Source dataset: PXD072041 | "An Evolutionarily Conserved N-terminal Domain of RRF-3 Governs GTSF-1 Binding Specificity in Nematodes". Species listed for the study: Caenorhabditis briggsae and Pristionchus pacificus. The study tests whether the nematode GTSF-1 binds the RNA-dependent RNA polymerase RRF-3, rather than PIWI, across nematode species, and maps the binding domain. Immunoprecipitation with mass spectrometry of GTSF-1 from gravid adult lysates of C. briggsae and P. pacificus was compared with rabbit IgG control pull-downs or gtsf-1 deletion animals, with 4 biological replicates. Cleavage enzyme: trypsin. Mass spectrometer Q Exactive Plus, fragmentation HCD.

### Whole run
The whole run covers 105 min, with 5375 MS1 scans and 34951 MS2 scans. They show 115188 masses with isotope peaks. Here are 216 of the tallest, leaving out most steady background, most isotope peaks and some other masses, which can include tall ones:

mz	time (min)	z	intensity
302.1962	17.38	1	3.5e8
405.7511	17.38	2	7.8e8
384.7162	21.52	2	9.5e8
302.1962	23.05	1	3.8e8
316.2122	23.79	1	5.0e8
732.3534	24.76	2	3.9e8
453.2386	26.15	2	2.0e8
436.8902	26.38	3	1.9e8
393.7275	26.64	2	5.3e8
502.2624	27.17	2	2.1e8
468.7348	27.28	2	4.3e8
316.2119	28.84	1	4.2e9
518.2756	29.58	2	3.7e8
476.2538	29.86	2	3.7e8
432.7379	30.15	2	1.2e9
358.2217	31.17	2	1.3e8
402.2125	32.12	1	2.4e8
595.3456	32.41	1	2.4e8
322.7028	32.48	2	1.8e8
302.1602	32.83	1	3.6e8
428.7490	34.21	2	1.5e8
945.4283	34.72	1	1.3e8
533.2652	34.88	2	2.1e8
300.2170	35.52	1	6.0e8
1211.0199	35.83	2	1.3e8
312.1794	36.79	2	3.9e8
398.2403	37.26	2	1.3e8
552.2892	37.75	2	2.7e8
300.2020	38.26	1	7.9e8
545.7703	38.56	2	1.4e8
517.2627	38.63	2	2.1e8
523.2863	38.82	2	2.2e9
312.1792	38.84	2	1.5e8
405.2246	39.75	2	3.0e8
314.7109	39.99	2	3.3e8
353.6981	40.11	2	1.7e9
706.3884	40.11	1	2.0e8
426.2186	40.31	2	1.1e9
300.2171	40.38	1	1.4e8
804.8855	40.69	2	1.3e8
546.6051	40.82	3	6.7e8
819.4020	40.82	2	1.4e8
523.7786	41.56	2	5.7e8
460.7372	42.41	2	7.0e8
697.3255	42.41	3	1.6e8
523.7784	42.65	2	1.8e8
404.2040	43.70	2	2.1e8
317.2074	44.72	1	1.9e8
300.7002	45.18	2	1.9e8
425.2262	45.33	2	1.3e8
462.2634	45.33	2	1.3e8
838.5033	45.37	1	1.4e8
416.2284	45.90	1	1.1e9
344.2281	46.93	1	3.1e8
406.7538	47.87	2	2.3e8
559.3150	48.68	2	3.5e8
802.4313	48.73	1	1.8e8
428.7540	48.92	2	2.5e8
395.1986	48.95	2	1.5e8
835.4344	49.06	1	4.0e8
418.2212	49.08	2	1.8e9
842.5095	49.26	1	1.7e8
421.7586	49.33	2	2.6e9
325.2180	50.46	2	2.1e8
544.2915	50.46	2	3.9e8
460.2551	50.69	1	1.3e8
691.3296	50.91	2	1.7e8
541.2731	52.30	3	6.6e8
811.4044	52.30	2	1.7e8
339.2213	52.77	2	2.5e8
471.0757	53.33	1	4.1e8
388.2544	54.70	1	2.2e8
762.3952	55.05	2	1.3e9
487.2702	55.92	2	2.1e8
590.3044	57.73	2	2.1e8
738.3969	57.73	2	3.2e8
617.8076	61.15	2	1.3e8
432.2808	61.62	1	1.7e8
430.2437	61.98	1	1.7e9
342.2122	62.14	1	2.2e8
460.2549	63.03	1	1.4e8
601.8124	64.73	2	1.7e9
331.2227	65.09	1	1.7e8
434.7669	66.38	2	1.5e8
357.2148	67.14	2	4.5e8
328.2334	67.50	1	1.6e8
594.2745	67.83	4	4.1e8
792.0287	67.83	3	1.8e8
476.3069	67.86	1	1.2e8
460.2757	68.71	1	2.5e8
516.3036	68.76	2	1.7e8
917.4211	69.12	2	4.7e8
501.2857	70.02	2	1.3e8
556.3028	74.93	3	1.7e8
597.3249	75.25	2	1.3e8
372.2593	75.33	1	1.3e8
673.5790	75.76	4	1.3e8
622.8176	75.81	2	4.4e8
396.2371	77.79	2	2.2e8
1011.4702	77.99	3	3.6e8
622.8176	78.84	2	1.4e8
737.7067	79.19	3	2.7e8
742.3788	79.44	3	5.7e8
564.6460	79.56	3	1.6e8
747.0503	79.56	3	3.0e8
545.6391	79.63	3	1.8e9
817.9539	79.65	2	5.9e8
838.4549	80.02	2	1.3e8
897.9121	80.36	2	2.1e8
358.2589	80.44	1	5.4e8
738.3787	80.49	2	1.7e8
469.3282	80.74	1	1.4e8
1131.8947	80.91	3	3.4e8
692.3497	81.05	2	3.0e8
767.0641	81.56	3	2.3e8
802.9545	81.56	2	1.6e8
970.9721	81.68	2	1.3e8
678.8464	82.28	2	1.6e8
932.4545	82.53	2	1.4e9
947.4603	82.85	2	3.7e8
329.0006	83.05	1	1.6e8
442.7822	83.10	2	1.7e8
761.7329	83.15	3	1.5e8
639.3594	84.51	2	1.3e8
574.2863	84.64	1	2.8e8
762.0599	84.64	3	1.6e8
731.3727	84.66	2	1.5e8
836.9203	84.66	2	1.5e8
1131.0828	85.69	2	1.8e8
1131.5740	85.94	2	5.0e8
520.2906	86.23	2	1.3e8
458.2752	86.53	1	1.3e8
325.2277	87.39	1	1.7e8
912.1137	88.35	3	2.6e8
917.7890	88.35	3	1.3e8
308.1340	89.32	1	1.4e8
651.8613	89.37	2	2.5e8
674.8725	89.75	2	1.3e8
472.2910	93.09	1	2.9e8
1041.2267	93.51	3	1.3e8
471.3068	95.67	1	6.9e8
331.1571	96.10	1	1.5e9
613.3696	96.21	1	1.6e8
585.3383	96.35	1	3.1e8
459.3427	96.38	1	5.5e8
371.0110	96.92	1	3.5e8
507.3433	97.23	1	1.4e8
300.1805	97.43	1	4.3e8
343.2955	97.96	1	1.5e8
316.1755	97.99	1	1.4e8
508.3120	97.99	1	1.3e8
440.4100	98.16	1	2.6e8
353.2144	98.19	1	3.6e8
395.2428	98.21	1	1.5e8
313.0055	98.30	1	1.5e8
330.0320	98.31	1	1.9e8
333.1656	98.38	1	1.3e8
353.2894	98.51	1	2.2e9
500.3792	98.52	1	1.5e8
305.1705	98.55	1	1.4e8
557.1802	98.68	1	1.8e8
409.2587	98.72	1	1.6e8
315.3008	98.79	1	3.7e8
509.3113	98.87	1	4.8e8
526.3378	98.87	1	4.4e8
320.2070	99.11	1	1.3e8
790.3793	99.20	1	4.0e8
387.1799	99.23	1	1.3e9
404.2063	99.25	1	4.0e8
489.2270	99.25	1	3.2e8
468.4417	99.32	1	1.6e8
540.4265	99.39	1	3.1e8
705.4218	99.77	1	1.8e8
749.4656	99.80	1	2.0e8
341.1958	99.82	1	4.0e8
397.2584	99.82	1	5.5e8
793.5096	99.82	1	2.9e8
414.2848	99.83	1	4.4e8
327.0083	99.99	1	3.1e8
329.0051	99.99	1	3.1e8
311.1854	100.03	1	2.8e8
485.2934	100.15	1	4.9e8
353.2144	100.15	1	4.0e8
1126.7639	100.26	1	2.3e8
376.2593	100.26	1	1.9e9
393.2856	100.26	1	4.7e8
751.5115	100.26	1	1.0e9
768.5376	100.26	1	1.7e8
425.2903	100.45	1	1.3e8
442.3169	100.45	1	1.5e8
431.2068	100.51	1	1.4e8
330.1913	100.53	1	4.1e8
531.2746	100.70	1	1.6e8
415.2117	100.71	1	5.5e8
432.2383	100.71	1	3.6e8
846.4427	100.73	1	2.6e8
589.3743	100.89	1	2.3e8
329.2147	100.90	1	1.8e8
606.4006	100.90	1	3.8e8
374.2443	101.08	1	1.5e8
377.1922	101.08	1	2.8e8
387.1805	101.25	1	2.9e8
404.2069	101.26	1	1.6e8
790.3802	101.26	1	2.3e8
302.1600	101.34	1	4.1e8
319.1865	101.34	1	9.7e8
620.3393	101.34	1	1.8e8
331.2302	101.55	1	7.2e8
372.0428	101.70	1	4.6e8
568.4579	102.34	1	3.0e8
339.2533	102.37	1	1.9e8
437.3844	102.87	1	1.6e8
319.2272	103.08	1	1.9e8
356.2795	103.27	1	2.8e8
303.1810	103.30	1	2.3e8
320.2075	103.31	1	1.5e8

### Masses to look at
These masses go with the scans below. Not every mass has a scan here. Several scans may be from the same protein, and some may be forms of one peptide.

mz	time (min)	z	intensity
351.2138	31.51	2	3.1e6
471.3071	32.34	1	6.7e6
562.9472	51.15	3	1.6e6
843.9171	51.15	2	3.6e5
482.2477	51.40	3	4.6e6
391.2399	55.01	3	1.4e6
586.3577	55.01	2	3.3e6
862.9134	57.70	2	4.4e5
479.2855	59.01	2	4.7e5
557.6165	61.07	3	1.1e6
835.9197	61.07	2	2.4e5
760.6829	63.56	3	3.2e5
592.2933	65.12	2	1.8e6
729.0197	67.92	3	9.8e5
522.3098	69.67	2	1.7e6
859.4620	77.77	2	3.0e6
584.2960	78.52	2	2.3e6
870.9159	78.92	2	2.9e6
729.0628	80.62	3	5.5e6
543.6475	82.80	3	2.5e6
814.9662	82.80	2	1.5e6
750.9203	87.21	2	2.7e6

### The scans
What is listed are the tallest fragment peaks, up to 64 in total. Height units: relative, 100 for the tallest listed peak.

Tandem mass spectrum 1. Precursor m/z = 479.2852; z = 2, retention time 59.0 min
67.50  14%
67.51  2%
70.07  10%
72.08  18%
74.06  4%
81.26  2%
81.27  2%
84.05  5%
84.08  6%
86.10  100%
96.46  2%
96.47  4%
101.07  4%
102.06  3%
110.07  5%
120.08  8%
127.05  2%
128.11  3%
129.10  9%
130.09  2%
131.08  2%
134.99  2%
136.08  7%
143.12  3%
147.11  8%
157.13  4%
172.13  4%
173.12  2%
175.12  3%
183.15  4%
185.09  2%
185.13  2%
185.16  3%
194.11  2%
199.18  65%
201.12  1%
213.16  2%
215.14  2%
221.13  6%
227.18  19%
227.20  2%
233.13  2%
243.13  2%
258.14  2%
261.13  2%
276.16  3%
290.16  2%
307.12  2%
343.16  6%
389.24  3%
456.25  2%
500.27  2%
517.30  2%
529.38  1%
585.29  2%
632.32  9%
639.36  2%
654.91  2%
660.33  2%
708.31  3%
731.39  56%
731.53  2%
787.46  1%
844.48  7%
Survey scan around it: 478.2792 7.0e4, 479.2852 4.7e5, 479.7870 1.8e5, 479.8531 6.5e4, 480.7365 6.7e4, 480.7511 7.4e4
Leading candidate: LIVDQIEK (99%)
Source protein: vesicle-fusing ATPase (WBGene00097739, A0A454Y2F2, Pristionchus pacificus)
Peak identities:
| m/z | ion |
|---|---|
| 72.08 | V immonium |
| 84.05 | E-H2O immonium |
| 84.08 | K-NH3 immonium |
| 86.10 | L/I immonium |
| 101.07 | Q immonium |
| 102.06 | E immonium |
| 129.10 | y1-H2O |
| 130.09 | y1-NH3 |
| 147.11 | y1 |
| 185.16 | internal IV-CO |
| 199.18 | a2 |
| 213.16 | internal IV |
| 215.14 | internal IE-CO |
| 227.18 | b2 |
| 243.13 | internal IE |
| 258.14 | y2-H2O |
| 276.16 | y2 |
| 343.16 | internal VDQ |
| 389.24 | y3 |
| 456.25 | internal IVDQ |
| 500.27 | y4-NH3 |
| 517.30 | y4 |
| 632.32 | y5 |
| 731.39 | y6 |
| 844.48 | y7 |

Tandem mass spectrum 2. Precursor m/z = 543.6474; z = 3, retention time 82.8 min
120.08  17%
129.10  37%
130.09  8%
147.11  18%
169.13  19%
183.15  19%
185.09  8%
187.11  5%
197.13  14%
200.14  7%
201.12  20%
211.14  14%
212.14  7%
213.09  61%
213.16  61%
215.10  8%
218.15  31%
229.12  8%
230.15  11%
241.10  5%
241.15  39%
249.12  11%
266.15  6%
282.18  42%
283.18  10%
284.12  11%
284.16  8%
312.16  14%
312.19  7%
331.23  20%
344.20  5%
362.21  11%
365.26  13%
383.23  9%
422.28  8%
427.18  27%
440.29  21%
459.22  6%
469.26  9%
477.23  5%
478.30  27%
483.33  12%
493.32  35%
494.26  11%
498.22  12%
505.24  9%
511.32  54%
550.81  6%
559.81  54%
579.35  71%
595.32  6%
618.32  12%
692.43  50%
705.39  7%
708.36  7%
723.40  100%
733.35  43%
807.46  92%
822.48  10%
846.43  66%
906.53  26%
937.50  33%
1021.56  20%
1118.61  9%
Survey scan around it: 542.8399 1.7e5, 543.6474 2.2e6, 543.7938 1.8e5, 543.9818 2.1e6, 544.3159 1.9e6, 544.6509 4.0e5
Leading candidate: KTPIAPDVDLTFLAK (99%)
Source protein: vesicle-fusing ATPase (WBGene00097739, A0A454Y2F2, Pristionchus pacificus)
Peak identities:
| m/z | ion |
|---|---|
| 120.08 | F immonium |
| 129.10 | y1-H2O |
| 130.09 | y1-NH3 |
| 147.11 | y1 |
| 183.15 | internal PI-CO |
| 185.09 | internal PD-CO |
| 187.11 | internal DV-CO |
| 200.14 | y2-H2O |
| 201.12 | y2-NH3 |
| 211.14 | internal PI |
| 212.14 | b2-H2O |
| 213.09 | internal PD |
| 215.10 | internal DV |
| 218.15 | y2 |
| 229.12 | internal DL |
| 230.15 | b2 |
| 249.12 | internal TF |
| 282.18 | internal PIA |
| 284.12 | internal APD |
| 312.16 | internal PDV |
| 312.19 | internal TPI |
| 331.23 | y3 |
| 362.21 | b7^2 |
| 383.23 | internal TPIA |
| 422.28 | b4-H2O |
| 427.18 | internal PDVD |
| 440.29 | b4 |
| 469.26 | b9^2 |
| 477.23 | internal DLTF |
| 478.30 | y4 |
| 483.33 | a5 |
| 493.32 | b5-H2O |
| 494.26 | internal PIAPD |
| 511.32 | b5 |
| 550.81 | y10-H2O^2 |
| 559.81 | y10^2 |
| 579.35 | y5 |
| 692.43 | y6 |
| 705.39 | b7-H2O |
| 723.40 | b7 |
| 807.46 | y7 |
| 822.48 | b8 |
| 906.53 | y8 |
| 937.50 | b9 |
| 1021.56 | y9 |
| 1118.61 | y10 |

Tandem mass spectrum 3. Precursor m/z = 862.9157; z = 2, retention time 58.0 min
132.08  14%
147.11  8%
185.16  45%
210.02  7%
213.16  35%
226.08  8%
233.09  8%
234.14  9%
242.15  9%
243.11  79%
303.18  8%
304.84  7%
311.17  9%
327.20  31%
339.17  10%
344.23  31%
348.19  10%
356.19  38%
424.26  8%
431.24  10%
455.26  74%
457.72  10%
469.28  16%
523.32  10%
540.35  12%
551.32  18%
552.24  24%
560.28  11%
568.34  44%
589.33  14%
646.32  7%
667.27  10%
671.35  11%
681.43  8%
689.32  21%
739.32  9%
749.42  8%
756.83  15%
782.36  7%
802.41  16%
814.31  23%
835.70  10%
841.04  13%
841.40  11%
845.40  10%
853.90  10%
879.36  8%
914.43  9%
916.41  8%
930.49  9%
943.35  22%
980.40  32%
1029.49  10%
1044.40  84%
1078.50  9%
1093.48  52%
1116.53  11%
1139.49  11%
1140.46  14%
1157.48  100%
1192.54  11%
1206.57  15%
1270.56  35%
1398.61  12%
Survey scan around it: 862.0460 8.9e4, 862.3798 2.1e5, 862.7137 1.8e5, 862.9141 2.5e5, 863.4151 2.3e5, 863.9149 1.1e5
Leading candidate: VINQILTEM[Oxidation]DGM[Oxidation]NSK (99%)
Source protein: vesicle-fusing ATPase (WBGene00097739, A0A454Y2F2, Pristionchus pacificus)
Peak identities:
| m/z | ion |
|---|---|
| 147.11 | y1 |
| 185.16 | a2 |
| 213.16 | b2 |
| 234.14 | y2 |
| 242.15 | internal QI |
| 243.11 | internal NQ |
| 327.20 | b3 |
| 348.19 | y3 |
| 356.19 | internal INQ |
| 455.26 | b4 |
| 469.28 | internal INQI |
| 540.35 | a5 |
| 551.32 | b5-NH3 |
| 552.24 | y5 |
| 568.34 | b5 |
| 667.27 | y6 |
| 681.43 | b6 |
| 756.83 | y13^2 |
| 814.31 | y7 |
| 853.90 | prec-H2O^2 |
| 943.35 | y8 |
| 980.40 | y9-CH4SO |
| 1044.40 | y9 |
| 1093.48 | y10-CH4SO |
| 1139.49 | y10-H2O |
| 1140.46 | y10-NH3 |
| 1157.48 | y10 |
| 1206.57 | y11-CH4SO |
| 1270.56 | y11 |
| 1398.61 | y12 |

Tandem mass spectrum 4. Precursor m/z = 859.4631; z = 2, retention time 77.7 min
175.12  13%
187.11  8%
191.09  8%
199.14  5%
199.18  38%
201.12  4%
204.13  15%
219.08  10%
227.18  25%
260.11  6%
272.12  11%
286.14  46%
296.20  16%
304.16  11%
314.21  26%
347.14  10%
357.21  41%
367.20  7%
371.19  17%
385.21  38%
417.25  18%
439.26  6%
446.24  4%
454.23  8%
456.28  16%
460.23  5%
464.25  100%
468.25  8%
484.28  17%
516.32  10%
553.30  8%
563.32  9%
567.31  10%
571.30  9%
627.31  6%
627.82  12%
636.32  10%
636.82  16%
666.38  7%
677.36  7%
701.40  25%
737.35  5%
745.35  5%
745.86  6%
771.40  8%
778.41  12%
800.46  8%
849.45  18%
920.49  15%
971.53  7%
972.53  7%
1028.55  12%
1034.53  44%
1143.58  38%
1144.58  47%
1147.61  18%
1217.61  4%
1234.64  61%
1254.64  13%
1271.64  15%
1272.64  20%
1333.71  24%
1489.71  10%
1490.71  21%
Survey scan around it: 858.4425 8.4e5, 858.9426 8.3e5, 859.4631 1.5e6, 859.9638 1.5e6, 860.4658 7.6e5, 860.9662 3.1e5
Leading candidate: LGDVVSINAATNVPYGK (99%)
Source protein: vesicle-fusing ATPase (WBGene00097739, A0A454Y2F2, Pristionchus pacificus)
Peak identities:
| m/z | ion |
|---|---|
| 187.11 | y2-NH3 |
| 199.14 | internal VV |
| 201.12 | internal SI |
| 204.13 | y2 |
| 272.12 | internal GDV |
| 286.14 | b3 |
| 357.21 | a4 |
| 367.20 | y3 |
| 371.19 | internal GDVV |
| 385.21 | b4 |
| 446.24 | y4-H2O |
| 456.28 | a5 |
| 464.25 | y4 |
| 484.28 | b5 |
| 553.30 | b6-H2O |
| 563.32 | y5 |
| 666.38 | b7-H2O |
| 677.36 | y6 |
| 778.41 | y7 |
| 849.45 | y8 |
| 920.49 | y9 |
| 1034.53 | y10 |
| 1147.61 | y11 |
| 1217.61 | y12-NH3 |
| 1234.64 | y12 |
| 1333.71 | y13 |

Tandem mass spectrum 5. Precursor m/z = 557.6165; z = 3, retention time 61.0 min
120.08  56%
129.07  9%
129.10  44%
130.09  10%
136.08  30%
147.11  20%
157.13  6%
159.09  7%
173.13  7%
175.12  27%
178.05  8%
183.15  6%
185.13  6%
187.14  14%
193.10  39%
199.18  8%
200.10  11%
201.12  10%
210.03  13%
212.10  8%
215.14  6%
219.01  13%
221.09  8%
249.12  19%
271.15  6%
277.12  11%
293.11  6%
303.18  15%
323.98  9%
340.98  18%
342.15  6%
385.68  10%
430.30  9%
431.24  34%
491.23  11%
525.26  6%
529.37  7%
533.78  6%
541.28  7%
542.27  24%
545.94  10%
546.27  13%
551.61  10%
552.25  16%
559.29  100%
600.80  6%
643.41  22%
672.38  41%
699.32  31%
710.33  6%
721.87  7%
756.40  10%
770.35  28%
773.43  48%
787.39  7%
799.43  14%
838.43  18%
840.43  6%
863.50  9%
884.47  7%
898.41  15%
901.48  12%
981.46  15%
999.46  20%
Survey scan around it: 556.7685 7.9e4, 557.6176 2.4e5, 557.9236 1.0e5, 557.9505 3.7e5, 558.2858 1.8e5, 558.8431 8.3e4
Leading candidate: KYEMFAQTLQQQR (99%)
Source protein: vesicle-fusing ATPase (WBGene00097739, A0A454Y2F2, Pristionchus pacificus)
Peak identities:
| m/z | ion |
|---|---|
| 120.08 | F immonium |
| 136.08 | Y immonium |
| 175.12 | y1 |
| 187.14 | internal TL-CO |
| 200.10 | internal AQ |
| 215.14 | internal TL |
| 293.11 | internal YE |
| 303.18 | y2 |
| 385.68 | b6^2 |
| 431.24 | y3 |
| 491.23 | b8-H2O^2 |
| 541.28 | y4-H2O |
| 542.27 | y4-NH3 |
| 551.61 | prec-H2O^3 |
| 552.25 | b4 |
| 559.29 | y4 |
| 672.38 | y5 |
| 699.32 | b5 |
| 756.40 | y6-NH3 |
| 770.35 | b6 |
| 773.43 | y6 |
| 898.41 | b7 |
| 901.48 | y7 |
| 981.46 | b8-H2O |
| 999.46 | b8 |

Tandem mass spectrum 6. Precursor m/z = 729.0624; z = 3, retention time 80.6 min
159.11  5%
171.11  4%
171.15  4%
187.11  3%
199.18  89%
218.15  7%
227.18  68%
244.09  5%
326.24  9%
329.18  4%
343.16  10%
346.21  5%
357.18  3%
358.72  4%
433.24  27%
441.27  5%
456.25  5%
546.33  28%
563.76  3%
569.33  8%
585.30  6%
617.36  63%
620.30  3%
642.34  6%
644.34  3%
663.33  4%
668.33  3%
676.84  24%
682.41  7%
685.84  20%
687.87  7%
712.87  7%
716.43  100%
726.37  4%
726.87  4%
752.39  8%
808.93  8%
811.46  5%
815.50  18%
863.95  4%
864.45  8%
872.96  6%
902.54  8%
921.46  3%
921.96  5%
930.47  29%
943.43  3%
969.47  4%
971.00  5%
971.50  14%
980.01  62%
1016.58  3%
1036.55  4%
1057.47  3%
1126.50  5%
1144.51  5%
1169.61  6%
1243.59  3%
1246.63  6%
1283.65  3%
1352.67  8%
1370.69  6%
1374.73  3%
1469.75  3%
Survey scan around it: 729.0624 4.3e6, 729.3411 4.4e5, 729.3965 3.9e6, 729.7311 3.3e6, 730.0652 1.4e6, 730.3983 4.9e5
Leading candidate: LIVDQIEKDDNSVVALSQAK (99%)
Source protein: vesicle-fusing ATPase (WBGene00097739, A0A454Y2F2, Pristionchus pacificus)
Peak identities:
| m/z | ion |
|---|---|
| 159.11 | internal SV-CO |
| 171.11 | internal VA |
| 187.11 | internal SV |
| 199.18 | a2 |
| 218.15 | y2 |
| 227.18 | b2 |
| 244.09 | internal DQ |
| 326.24 | b3 |
| 329.18 | y3-NH3 |
| 343.16 | internal VDQ |
| 346.21 | y3 |
| 357.18 | internal DQI |
| 358.72 | y7^2 |
| 433.24 | y4 |
| 441.27 | b4 |
| 456.25 | internal IVDQ |
| 546.33 | y5 |
| 569.33 | b5 |
| 617.36 | y6 |
| 642.34 | b11^2 |
| 676.84 | b12-H2O^2 |
| 682.41 | b6 |
| 685.84 | b12^2 |
| 687.87 | y13^2 |
| 716.43 | y7 |
| 726.37 | b13-H2O^2 |
| 726.87 | b13-H2O^2 M+1 |
| 752.39 | y14^2 |
| 808.93 | y15^2 |
| 811.46 | b7 |
| 815.50 | y8 |
| 863.95 | y16-H2O^2 |
| 864.45 | y16-NH3^2 |
| 872.96 | y16^2 |
| 902.54 | y9 |
| 921.46 | y17-H2O^2 |
| 921.96 | y17-NH3^2 |
| 930.47 | y17^2 |
| 971.00 | y18-H2O^2 |
| 971.50 | y18-NH3^2 |
| 980.01 | y18^2 |
| 1016.58 | y10 |
| 1036.55 | y19^2 |
| 1169.61 | b10 |
| 1246.63 | y12 |
| 1283.65 | b11 |
| 1352.67 | b12-H2O |
| 1370.69 | b12 |
| 1374.73 | y13 |
| 1469.75 | b13 |

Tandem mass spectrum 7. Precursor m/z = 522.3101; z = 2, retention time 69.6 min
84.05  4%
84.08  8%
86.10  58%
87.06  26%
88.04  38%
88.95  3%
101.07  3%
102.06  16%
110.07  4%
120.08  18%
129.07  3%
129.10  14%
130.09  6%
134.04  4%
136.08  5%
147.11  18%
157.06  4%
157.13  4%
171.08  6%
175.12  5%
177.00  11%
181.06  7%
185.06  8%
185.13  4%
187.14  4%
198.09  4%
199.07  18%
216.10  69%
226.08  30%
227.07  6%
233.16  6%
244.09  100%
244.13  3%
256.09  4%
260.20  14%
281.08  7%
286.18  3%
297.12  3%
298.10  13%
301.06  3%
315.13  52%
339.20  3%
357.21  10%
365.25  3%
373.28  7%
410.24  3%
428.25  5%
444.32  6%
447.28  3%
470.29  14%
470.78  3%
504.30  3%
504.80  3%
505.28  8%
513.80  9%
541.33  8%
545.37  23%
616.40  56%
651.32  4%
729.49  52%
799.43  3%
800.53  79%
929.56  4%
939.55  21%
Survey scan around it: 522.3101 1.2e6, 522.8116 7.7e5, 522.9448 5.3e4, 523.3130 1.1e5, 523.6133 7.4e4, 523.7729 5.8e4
Leading candidate: NEALATAILK (99%)
Source protein: vesicle-fusing ATPase (WBGene00097739, A0A454Y2F2, Pristionchus pacificus)
Peak identities:
| m/z | ion |
|---|---|
| 84.05 | E-H2O immonium |
| 84.08 | K-NH3 immonium |
| 86.10 | L/I immonium |
| 87.06 | a1 |
| 102.06 | E immonium |
| 129.10 | y1-H2O |
| 130.09 | y1-NH3 |
| 147.11 | y1 |
| 157.13 | internal AL-CO |
| 185.13 | internal AL |
| 216.10 | a2 |
| 226.08 | b2-H2O |
| 227.07 | b2-NH3 |
| 244.09 | b2 |
| 244.13 | internal ATA |
| 260.20 | y2 |
| 286.18 | internal LAT |
| 297.12 | b3-H2O |
| 298.10 | b3-NH3 |
| 315.13 | b3 |
| 357.21 | internal ALAT |
| 365.25 | y7^2 |
| 373.28 | y3 |
| 444.32 | y4 |
| 513.80 | prec-NH3^2 |
| 545.37 | y5 |
| 616.40 | y6 |
| 729.49 | y7 |
| 800.53 | y8 |

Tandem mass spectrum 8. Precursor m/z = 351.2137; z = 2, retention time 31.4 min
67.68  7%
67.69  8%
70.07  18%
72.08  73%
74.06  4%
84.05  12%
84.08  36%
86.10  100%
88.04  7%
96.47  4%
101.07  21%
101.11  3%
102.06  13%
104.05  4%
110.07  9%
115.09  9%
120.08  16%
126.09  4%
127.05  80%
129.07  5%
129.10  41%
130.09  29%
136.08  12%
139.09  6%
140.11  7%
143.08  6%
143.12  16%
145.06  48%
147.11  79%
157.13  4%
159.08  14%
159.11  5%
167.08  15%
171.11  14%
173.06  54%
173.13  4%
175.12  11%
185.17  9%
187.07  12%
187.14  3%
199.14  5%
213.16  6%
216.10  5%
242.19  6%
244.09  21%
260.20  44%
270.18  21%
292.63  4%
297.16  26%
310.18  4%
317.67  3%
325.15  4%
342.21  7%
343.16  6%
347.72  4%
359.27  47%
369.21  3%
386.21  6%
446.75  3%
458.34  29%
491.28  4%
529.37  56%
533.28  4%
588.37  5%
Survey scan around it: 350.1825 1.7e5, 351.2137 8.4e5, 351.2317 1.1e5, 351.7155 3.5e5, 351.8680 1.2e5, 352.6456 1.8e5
Leading candidate: GDAVVLK (80%)
Source protein: vesicle-fusing ATPase (WBGene00097739, A0A454Y2F2, Pristionchus pacificus), if the peptide is right
Peak identities:
| m/z | ion |
|---|---|
| 72.08 | V immonium |
| 84.08 | K-NH3 immonium |
| 86.10 | L/I immonium |
| 88.04 | D immonium |
| 101.11 | K immonium |
| 129.10 | y1-H2O |
| 130.09 | y1-NH3 |
| 143.12 | internal AV-CO |
| 145.06 | a2 |
| 147.11 | y1 |
| 159.08 | internal DA-CO |
| 171.11 | internal AV |
| 173.06 | b2 |
| 185.17 | internal VL-CO |
| 187.07 | internal DA |
| 199.14 | internal VV |
| 213.16 | internal VL |
| 216.10 | a3 |
| 242.19 | y2-H2O |
| 244.09 | b3 |
| 260.20 | y2 |
| 270.18 | internal AVV |
| 325.15 | b4-H2O |
| 342.21 | prec-H2O^2 |
| 343.16 | b4 |
| 359.27 | y3 |
| 458.34 | y4 |
| 529.37 | y5 |

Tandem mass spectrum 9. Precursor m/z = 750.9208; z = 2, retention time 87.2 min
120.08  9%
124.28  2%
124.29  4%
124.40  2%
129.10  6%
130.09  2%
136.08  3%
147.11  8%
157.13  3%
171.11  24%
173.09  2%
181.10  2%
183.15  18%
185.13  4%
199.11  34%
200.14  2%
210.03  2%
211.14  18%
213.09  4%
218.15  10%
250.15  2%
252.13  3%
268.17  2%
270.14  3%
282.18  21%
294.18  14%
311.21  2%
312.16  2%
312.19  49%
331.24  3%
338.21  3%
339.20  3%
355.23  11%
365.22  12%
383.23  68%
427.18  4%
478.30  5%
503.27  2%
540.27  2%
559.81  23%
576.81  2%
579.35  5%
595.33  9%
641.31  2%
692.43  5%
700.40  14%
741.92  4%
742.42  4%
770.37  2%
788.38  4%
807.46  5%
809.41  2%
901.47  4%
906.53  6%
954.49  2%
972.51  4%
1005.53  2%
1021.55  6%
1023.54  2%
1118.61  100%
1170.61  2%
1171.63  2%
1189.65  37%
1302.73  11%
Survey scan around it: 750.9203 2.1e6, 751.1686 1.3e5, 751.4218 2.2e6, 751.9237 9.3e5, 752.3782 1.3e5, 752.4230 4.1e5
Relative to scan 2, the neutral mass is about 128.09 Da lighter. Recurring here: scan 2's y4, y5, y6, y7, y8, y9, y10 and y10^2. Moved by the same mass: scan 2's b4 to 312.19 (b3 here), b5 to 383.23 (b4 here), b9 to 809.41 (b8 here).
Leading candidate: TPIAPDVDLTFLAK (99%)
Source protein: vesicle-fusing ATPase (WBGene00097739, A0A454Y2F2, Pristionchus pacificus)
Peak identities:
| m/z | ion |
|---|---|
| 120.08 | F immonium |
| 129.10 | y1-H2O |
| 130.09 | y1-NH3 |
| 147.11 | y1 |
| 157.13 | internal IA-CO |
| 171.11 | a2 |
| 181.10 | b2-H2O |
| 183.15 | internal PI-CO |
| 185.13 | internal IA |
| 199.11 | b2 |
| 200.14 | y2-H2O |
| 211.14 | internal PI |
| 213.09 | internal PD |
| 218.15 | y2 |
| 282.18 | internal PIA |
| 294.18 | b3-H2O |
| 312.16 | internal PDV |
| 312.19 | b3 |
| 331.24 | y3 |
| 355.23 | a4 |
| 365.22 | b4-H2O |
| 383.23 | b4 |
| 427.18 | internal PDVD |
| 478.30 | y4 |
| 540.27 | internal PDVDL |
| 559.81 | y10^2 |
| 579.35 | y5 |
| 595.33 | y11^2 |
| 641.31 | internal PDVDLT |
| 692.43 | y6 |
| 700.40 | y13^2 |
| 741.92 | prec-H2O^2 |
| 742.42 | prec-H2O^2 M+1 |
| 807.46 | y7 |
| 809.41 | b8 |
| 906.53 | y8 |
| 1005.53 | b10-H2O |
| 1021.55 | y9 |
| 1023.54 | b10 |
| 1118.61 | y10 |
| 1170.61 | b11 |
| 1171.63 | y11-H2O |
| 1189.65 | y11 |
| 1302.73 | y12 |

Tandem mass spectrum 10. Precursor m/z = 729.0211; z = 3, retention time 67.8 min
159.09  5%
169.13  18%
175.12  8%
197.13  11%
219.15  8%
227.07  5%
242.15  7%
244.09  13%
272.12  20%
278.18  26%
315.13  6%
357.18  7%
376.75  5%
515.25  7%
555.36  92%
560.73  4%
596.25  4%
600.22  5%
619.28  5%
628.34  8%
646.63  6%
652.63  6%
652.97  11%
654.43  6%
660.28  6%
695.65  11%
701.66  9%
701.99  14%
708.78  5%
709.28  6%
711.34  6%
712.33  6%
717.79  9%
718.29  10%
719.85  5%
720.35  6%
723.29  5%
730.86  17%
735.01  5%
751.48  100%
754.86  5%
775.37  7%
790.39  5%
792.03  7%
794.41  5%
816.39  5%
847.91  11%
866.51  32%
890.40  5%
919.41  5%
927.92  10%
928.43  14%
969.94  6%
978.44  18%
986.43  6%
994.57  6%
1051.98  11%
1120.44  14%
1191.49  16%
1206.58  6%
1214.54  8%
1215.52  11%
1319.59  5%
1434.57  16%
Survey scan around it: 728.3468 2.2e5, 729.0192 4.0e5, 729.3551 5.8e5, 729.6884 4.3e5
Leading candidate: AKGEELM[Oxidation]DDDAQDPVPAIVR (99%)
Source protein: vesicle-fusing ATPase (WBGene00097739, A0A454Y2F2, Pristionchus pacificus)
Peak identities:
| m/z | ion |
|---|---|
| 169.13 | internal PV-CO |
| 175.12 | y1 |
| 197.13 | internal PV |
| 244.09 | internal QD |
| 278.18 | y5^2 |
| 315.13 | internal DAQ |
| 515.25 | b5 |
| 555.36 | y5 |
| 560.73 | b10^2 |
| 596.25 | b11^2 |
| 628.34 | b6 |
| 654.43 | y6 |
| 660.28 | b12^2 |
| 708.78 | b13-H2O^2 |
| 709.28 | b13-NH3^2 |
| 717.79 | b13^2 |
| 718.29 | b13^2 M+1 |
| 751.48 | y7 |
| 775.37 | b7 |
| 866.51 | y8 |
| 890.40 | b8 |
| 994.57 | y9 |
| 1120.44 | b10 |
| 1191.49 | b11 |
| 1434.57 | b13 |

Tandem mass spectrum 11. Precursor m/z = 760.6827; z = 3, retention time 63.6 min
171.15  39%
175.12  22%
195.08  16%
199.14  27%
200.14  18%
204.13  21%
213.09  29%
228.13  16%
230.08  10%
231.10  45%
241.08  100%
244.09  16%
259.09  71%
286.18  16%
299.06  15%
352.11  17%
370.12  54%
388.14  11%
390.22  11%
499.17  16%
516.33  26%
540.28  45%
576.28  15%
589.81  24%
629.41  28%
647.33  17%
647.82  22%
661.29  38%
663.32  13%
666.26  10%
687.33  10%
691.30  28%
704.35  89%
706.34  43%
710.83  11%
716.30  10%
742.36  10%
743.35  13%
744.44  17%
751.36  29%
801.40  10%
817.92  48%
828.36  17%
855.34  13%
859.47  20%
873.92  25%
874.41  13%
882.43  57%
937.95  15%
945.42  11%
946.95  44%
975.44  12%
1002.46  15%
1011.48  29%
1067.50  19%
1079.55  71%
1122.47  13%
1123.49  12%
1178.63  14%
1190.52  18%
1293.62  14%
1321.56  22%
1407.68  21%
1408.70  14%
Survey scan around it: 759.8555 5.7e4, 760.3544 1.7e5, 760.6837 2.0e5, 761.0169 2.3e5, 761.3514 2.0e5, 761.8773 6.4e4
Leading candidate: EEEEENINDVGYDDIGGVRK (99%)
Source protein: vesicle-fusing ATPase (WBGene00097739, A0A454Y2F2, Pristionchus pacificus)
Peak identities:
| m/z | ion |
|---|---|
| 200.14 | internal NI-CO |
| 228.13 | internal NI |
| 230.08 | internal ND |
| 231.10 | a2 |
| 241.08 | b2-H2O |
| 244.09 | internal EN |
| 259.09 | b2 |
| 370.12 | b3-H2O |
| 388.14 | b3 |
| 499.17 | b4-H2O |
| 516.33 | y5 |
| 540.28 | y10^2 |
| 589.81 | y11^2 |
| 629.41 | y6 |
| 647.33 | y12^2 |
| 704.35 | y13^2 |
| 744.44 | y7 |
| 817.92 | y15^2 |
| 855.34 | b7-H2O |
| 859.47 | y8 |
| 873.92 | y16-NH3^2 |
| 882.43 | y16^2 |
| 937.95 | y17-H2O^2 |
| 946.95 | y17^2 |
| 1002.46 | y18-H2O^2 |
| 1011.48 | y18^2 |
| 1067.50 | y19-NH3^2 |
| 1079.55 | y10 |
| 1178.63 | y11 |
| 1407.68 | y13 |

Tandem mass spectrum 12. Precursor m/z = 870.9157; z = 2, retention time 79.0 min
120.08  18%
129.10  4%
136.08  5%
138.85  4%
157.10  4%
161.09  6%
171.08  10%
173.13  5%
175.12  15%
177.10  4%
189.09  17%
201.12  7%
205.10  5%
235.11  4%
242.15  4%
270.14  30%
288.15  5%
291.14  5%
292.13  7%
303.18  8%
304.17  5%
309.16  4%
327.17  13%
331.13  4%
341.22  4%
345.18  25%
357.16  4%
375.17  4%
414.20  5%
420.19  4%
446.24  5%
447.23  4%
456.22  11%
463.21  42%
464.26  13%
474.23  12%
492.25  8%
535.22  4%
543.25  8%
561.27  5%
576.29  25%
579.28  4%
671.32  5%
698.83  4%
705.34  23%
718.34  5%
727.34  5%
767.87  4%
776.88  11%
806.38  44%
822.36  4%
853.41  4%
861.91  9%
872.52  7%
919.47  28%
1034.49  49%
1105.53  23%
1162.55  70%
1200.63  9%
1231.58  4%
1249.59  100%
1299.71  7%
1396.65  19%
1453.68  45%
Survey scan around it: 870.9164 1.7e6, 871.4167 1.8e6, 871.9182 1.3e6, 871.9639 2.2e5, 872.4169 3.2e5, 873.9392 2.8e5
Leading candidate: STVGFSGADLTEIC[Carbamidomethyl]QR (99%)
Source protein: vesicle-fusing ATPase (WBGene00097739, A0A454Y2F2, Pristionchus pacificus)
Peak identities:
| m/z | ion |
|---|---|
| 120.08 | F immonium |
| 129.10 | internal VG-CO |
| 157.10 | internal VG |
| 161.09 | a2 |
| 171.08 | b2-H2O |
| 173.13 | internal TV-CO |
| 175.12 | y1 |
| 177.10 | internal GF-CO |
| 189.09 | b2 |
| 201.12 | internal TV |
| 205.10 | internal GF |
| 235.11 | internal FS |
| 270.14 | b3-H2O |
| 288.15 | b3 |
| 292.13 | internal GFS |
| 303.18 | y2 |
| 304.17 | internal VGF |
| 327.17 | b4-H2O |
| 331.13 | internal SGAD |
| 345.18 | b4 |
| 463.21 | y3 |
| 474.23 | b5-H2O |
| 492.25 | b5 |
| 561.27 | b6-H2O |
| 576.29 | y4 |
| 579.28 | b6 |
| 698.83 | y12^2 |
| 705.34 | y5 |
| 718.34 | y13-H2O^2 |
| 727.34 | y13^2 |
| 767.87 | y14-H2O^2 |
| 776.88 | y14^2 |
| 806.38 | y6 |
| 822.36 | b9 |
| 861.91 | prec-H2O^2 |
| 919.47 | y7 |
| 1034.49 | y8 |
| 1105.53 | y9 |
| 1162.55 | y10 |
| 1231.58 | y11-H2O |
| 1249.59 | y11 |
| 1396.65 | y12 |
| 1453.68 | y13 |

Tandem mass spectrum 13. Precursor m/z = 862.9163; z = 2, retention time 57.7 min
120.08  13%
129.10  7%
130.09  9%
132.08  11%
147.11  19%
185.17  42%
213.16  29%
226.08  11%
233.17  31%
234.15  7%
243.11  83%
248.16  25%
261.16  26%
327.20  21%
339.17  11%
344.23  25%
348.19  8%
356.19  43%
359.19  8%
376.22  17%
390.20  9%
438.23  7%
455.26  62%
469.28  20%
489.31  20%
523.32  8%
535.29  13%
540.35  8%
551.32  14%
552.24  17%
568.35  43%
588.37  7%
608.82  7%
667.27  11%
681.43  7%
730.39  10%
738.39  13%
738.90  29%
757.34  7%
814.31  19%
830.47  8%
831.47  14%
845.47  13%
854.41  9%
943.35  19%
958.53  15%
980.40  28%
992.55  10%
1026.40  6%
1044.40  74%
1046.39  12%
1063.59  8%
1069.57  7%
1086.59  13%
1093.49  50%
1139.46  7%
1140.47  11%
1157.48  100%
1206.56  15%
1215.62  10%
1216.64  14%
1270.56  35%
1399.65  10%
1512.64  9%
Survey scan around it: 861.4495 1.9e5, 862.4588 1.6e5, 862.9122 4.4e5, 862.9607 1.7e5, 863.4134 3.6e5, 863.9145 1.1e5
Same precursor as scan 3 and at about the same time. Recurring here: that scan's y3, y5, y6, y7, y8, y9, y10 and y11.
Leading candidate: VINQILTEM[Oxidation]DGM[Oxidation]NSK (99%)
Source protein: vesicle-fusing ATPase (WBGene00097739, A0A454Y2F2, Pristionchus pacificus)
Peak identities:
| m/z | ion |
|---|---|
| 129.10 | y1-H2O |
| 130.09 | y1-NH3 |
| 147.11 | y1 |
| 185.17 | a2 |
| 213.16 | b2 |
| 234.15 | y2 |
| 243.11 | internal NQ |
| 327.20 | b3 |
| 348.19 | y3 |
| 356.19 | internal INQ |
| 438.23 | b4-NH3 |
| 455.26 | b4 |
| 469.28 | internal INQI |
| 540.35 | a5 |
| 551.32 | b5-NH3 |
| 552.24 | y5 |
| 568.35 | b5 |
| 667.27 | y6 |
| 681.43 | b6 |
| 814.31 | y7 |
| 943.35 | y8 |
| 980.40 | y9-CH4SO |
| 1044.40 | y9 |
| 1093.49 | y10-CH4SO |
| 1139.46 | y10-H2O |
| 1157.48 | y10 |
| 1206.56 | y11-CH4SO |
| 1270.56 | y11 |

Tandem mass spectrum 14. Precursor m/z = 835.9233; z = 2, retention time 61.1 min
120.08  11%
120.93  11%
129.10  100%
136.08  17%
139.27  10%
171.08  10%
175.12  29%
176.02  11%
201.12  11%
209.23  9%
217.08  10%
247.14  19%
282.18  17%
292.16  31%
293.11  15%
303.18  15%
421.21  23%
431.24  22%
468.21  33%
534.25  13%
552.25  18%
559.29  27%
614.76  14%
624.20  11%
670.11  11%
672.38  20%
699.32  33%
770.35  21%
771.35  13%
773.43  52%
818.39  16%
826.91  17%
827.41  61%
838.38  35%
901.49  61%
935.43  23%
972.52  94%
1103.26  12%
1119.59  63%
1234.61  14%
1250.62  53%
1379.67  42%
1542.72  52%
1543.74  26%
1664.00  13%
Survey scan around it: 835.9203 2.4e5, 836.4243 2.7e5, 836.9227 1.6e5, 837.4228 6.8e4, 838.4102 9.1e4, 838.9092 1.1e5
The same neutral mass as scan 5, at another charge and at about the same time. Shared peaks include scan 5's b6, y1, y2, y3, y4, y5, y6 and y7.
Leading candidate: KYEMFAQTLQQQR (99%)
Source protein: vesicle-fusing ATPase (WBGene00097739, A0A454Y2F2, Pristionchus pacificus)
Peak identities:
| m/z | ion |
|---|---|
| 120.08 | F immonium |
| 136.08 | Y immonium |
| 175.12 | y1 |
| 292.16 | b2 |
| 293.11 | internal YE |
| 303.18 | y2 |
| 421.21 | b3 |
| 431.24 | y3 |
| 534.25 | b4-H2O |
| 552.25 | b4 |
| 559.29 | y4 |
| 672.38 | y5 |
| 699.32 | b5 |
| 770.35 | b6 |
| 773.43 | y6 |
| 826.91 | prec-H2O^2 |
| 827.41 | prec-NH3^2 |
| 901.49 | y7 |
| 972.52 | y8 |
| 1119.59 | y9 |
| 1250.62 | y10 |
| 1379.67 | y11 |
| 1542.72 | y12 |

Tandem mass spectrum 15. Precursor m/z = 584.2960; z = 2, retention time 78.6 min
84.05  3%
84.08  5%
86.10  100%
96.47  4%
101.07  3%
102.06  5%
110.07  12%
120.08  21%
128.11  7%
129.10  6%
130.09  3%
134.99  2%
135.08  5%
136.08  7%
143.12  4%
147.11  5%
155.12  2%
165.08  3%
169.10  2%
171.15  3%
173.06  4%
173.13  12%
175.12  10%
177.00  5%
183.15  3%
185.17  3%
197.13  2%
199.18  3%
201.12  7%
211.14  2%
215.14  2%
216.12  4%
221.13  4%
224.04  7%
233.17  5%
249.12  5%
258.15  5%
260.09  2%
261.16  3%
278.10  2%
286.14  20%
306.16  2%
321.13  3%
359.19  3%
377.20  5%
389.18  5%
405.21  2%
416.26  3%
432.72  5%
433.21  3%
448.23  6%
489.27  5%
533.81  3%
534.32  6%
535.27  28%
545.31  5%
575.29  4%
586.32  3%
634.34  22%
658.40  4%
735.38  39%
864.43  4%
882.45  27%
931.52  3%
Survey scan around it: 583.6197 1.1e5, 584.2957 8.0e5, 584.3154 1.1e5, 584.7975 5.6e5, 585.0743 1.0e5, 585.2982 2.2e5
Leading candidate: GDIFTVSAAMR (99%)
Source protein: vesicle-fusing ATPase (WBGene00097739, A0A454Y2F2, Pristionchus pacificus)
Peak identities:
| m/z | ion |
|---|---|
| 86.10 | L/I immonium |
| 120.08 | F immonium |
| 173.06 | b2 |
| 173.13 | internal TV-CO |
| 175.12 | y1 |
| 201.12 | internal TV |
| 221.13 | internal FT-CO |
| 233.17 | internal IF-CO |
| 249.12 | internal FT |
| 258.15 | a3 |
| 261.16 | internal IF |
| 286.14 | b3 |
| 306.16 | y2 |
| 359.19 | y7-H2O^2 |
| 377.20 | y3 |
| 432.72 | y8-H2O^2 |
| 448.23 | y4 |
| 489.27 | y9-H2O^2 |
| 535.27 | y5 |
| 575.29 | prec-H2O^2 |
| 634.34 | y6 |
| 735.38 | y7 |
| 882.45 | y8 |

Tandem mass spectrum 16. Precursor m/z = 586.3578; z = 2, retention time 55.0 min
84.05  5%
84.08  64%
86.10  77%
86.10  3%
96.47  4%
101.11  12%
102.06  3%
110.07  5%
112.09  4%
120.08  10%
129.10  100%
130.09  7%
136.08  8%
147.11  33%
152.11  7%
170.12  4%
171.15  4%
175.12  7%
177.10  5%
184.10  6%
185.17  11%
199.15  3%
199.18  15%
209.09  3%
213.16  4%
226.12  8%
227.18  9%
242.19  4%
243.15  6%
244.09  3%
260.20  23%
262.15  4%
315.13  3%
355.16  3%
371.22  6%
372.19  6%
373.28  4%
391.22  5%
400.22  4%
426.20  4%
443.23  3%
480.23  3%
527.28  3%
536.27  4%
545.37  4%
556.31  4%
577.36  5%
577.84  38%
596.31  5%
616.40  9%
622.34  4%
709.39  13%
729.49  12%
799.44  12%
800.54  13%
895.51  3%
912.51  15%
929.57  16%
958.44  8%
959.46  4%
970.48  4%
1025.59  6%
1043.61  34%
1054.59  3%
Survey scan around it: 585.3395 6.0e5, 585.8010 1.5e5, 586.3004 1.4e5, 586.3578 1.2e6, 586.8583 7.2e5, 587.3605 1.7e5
Relative to scan 7, this peptide measures about 128.10 Da heavier. The peaks in common include scan 7's y1, y2, y3, y5, y6, y7 and y8. Shifted by that mass: that scan's b2 to 372.19 (b3 here), b3 to 443.23 (b4 here).
Leading candidate: KNEALATAILK (99%)
Source protein: vesicle-fusing ATPase (WBGene00097739, A0A454Y2F2, Pristionchus pacificus)
Peak identities:
| m/z | ion |
|---|---|
| 84.05 | E-H2O immonium |
| 84.08 | K-NH3 immonium |
| 86.10 | L/I immonium |
| 101.11 | a1 |
| 102.06 | E immonium |
| 129.10 | y1-H2O |
| 130.09 | y1-NH3 |
| 147.11 | y1 |
| 199.18 | internal IL-CO |
| 226.12 | b2-NH3 |
| 227.18 | internal IL |
| 242.19 | y2-H2O |
| 243.15 | b2 |
| 244.09 | internal NE |
| 260.20 | y2 |
| 315.13 | internal NEA |
| 355.16 | b3-NH3 |
| 372.19 | b3 |
| 373.28 | y3 |
| 391.22 | b8-H2O^2 |
| 400.22 | b8^2 |
| 426.20 | b4-NH3 |
| 443.23 | b4 |
| 545.37 | y5 |
| 556.31 | b5 |
| 577.36 | prec-H2O^2 |
| 577.84 | prec-NH3^2 |
| 616.40 | y6 |
| 729.49 | y7 |
| 799.44 | b8 |
| 800.54 | y8 |
| 895.51 | b9-NH3 |
| 912.51 | b9 |
| 929.57 | y9 |
| 1025.59 | b10 |
| 1043.61 | y10 |

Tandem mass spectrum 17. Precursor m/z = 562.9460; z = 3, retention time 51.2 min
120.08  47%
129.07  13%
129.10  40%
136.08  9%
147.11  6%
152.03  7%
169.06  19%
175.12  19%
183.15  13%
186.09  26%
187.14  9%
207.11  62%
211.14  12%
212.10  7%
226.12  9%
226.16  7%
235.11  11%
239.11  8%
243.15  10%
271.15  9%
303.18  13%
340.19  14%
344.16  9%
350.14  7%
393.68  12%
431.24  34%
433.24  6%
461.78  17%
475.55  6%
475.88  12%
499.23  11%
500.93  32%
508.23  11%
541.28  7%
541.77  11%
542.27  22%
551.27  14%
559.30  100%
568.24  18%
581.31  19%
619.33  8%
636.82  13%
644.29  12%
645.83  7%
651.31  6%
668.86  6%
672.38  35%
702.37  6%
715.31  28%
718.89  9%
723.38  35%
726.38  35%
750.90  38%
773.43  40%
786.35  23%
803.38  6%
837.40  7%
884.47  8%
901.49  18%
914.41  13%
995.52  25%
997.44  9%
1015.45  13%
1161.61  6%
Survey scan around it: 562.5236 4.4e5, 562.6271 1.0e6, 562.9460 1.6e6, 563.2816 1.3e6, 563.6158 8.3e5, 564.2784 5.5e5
Relative to scan 14, the neutral mass is about 15.98 Da heavier. Shared peaks include scan 14's y1, y2, y3, y4, y5, y6 and y7. Moved by the same mass: scan 14's b4 to 568.24, b5 to 715.31, b6 to 786.35.
Leading candidate: KYEM[Oxidation]FAQTLQQQR (99%)
Source protein: vesicle-fusing ATPase (WBGene00097739, A0A454Y2F2, Pristionchus pacificus)
Peak identities:
| m/z | ion |
|---|---|
| 120.08 | F immonium |
| 136.08 | Y immonium |
| 175.12 | y1 |
| 303.18 | y2 |
| 393.68 | b6^2 |
| 431.24 | y3 |
| 499.23 | b8-H2O^2 |
| 508.23 | b8^2 |
| 542.27 | y4-NH3 |
| 559.30 | y4 |
| 568.24 | b4 |
| 651.31 | b5-CH4SO |
| 672.38 | y5 |
| 715.31 | b5 |
| 773.43 | y6 |
| 786.35 | b6 |
| 884.47 | y7-NH3 |
| 901.49 | y7 |
| 914.41 | b7 |
| 997.44 | b8-H2O |
| 1015.45 | b8 |

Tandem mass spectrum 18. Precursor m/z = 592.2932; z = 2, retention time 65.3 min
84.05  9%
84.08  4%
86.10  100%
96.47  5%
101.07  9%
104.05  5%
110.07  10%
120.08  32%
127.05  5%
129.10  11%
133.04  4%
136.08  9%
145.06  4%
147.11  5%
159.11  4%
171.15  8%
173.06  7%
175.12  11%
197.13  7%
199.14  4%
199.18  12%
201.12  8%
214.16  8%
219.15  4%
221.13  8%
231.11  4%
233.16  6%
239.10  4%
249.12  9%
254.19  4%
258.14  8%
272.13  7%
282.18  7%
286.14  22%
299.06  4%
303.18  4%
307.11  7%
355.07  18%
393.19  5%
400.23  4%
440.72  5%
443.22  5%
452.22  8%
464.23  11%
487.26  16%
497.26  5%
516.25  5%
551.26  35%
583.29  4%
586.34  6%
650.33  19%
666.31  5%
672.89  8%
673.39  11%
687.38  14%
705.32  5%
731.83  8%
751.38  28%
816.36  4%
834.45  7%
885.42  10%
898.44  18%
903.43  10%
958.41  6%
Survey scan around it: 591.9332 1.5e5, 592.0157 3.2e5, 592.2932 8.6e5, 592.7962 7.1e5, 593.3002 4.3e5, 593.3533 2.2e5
Relative to scan 15, the neutral mass is about 15.99 Da heavier. Shared peaks include that scan's b2, b3 and y1. Moved by the same mass: scan 15's y3 to 393.19, y4 to 464.23, y5 to 551.26, y6 to 650.33, y7 to 751.38.
Leading candidate: GDIFTVSAAM[Oxidation]R (99%)
Source protein: vesicle-fusing ATPase (WBGene00097739, A0A454Y2F2, Pristionchus pacificus)
Peak identities:
| m/z | ion |
|---|---|
| 86.10 | L/I immonium |
| 104.05 | M immonium |
| 120.08 | F immonium |
| 145.06 | a2 |
| 173.06 | b2 |
| 175.12 | y1 |
| 201.12 | internal TV |
| 221.13 | internal FT-CO |
| 231.11 | internal FT-H2O |
| 249.12 | internal FT |
| 258.14 | a3 |
| 286.14 | b3 |
| 393.19 | y3 |
| 400.23 | y4-CH4SO |
| 440.72 | y8-H2O^2 |
| 464.23 | y4 |
| 487.26 | y5-CH4SO |
| 497.26 | y9-H2O^2 |
| 516.25 | b5-H2O |
| 551.26 | y5 |
| 650.33 | y6 |
| 687.38 | y7-CH4SO |
| 751.38 | y7 |
| 834.45 | y8-CH4SO |
| 898.44 | y8 |

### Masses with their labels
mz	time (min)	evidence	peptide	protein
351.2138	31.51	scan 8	GDAVVLK (uncertain)	vesicle-fusing ATPase (A0A454Y2F2), if the peptide is right
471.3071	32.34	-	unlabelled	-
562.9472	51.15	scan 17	KYEM[Oxidation]FAQTLQQQR	vesicle-fusing ATPase (A0A454Y2F2)
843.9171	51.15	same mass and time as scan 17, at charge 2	KYEM[Oxidation]FAQTLQQQR	vesicle-fusing ATPase (A0A454Y2F2)
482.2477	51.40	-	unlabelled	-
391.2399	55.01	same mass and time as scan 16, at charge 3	KNEALATAILK	vesicle-fusing ATPase (A0A454Y2F2)
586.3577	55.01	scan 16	KNEALATAILK	vesicle-fusing ATPase (A0A454Y2F2)
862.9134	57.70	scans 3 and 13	VINQILTEM[Oxidation]DGM[Oxidation]NSK	vesicle-fusing ATPase (A0A454Y2F2)
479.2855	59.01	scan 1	LIVDQIEK	vesicle-fusing ATPase (A0A454Y2F2)
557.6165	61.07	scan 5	KYEMFAQTLQQQR	vesicle-fusing ATPase (A0A454Y2F2)
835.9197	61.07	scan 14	KYEMFAQTLQQQR	vesicle-fusing ATPase (A0A454Y2F2)
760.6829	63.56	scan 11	EEEEENINDVGYDDIGGVRK	vesicle-fusing ATPase (A0A454Y2F2)
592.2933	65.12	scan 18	GDIFTVSAAM[Oxidation]R	vesicle-fusing ATPase (A0A454Y2F2)
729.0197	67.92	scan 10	AKGEELM[Oxidation]DDDAQDPVPAIVR	vesicle-fusing ATPase (A0A454Y2F2)
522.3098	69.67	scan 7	NEALATAILK	vesicle-fusing ATPase (A0A454Y2F2)
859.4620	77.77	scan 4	LGDVVSINAATNVPYGK	vesicle-fusing ATPase (A0A454Y2F2)
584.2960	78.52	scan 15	GDIFTVSAAMR	vesicle-fusing ATPase (A0A454Y2F2)
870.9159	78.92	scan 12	STVGFSGADLTEIC[Carbamidomethyl]QR	vesicle-fusing ATPase (A0A454Y2F2)
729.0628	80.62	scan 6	LIVDQIEKDDNSVVALSQAK	vesicle-fusing ATPase (A0A454Y2F2)
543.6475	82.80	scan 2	KTPIAPDVDLTFLAK	vesicle-fusing ATPase (A0A454Y2F2)
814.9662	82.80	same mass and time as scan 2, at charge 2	KTPIAPDVDLTFLAK	vesicle-fusing ATPase (A0A454Y2F2)
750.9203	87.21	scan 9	TPIAPDVDLTFLAK	vesicle-fusing ATPase (A0A454Y2F2)

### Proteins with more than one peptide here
- Scans 1, 2, 3, 4, 5, 6, 7, 9, 10, 11, 12, 13, 14, 15, 16, 17 and 18: 13 peptides of vesicle-fusing ATPase (WBGene00097739, A0A454Y2F2, Pristionchus pacificus). These scans cover residues 14-24, 32-51, 102-118, 155-165, 198-217, 606-620, 669-699, 724-743 and 764-776 of its 809 residues. Scan 8 may belong here too.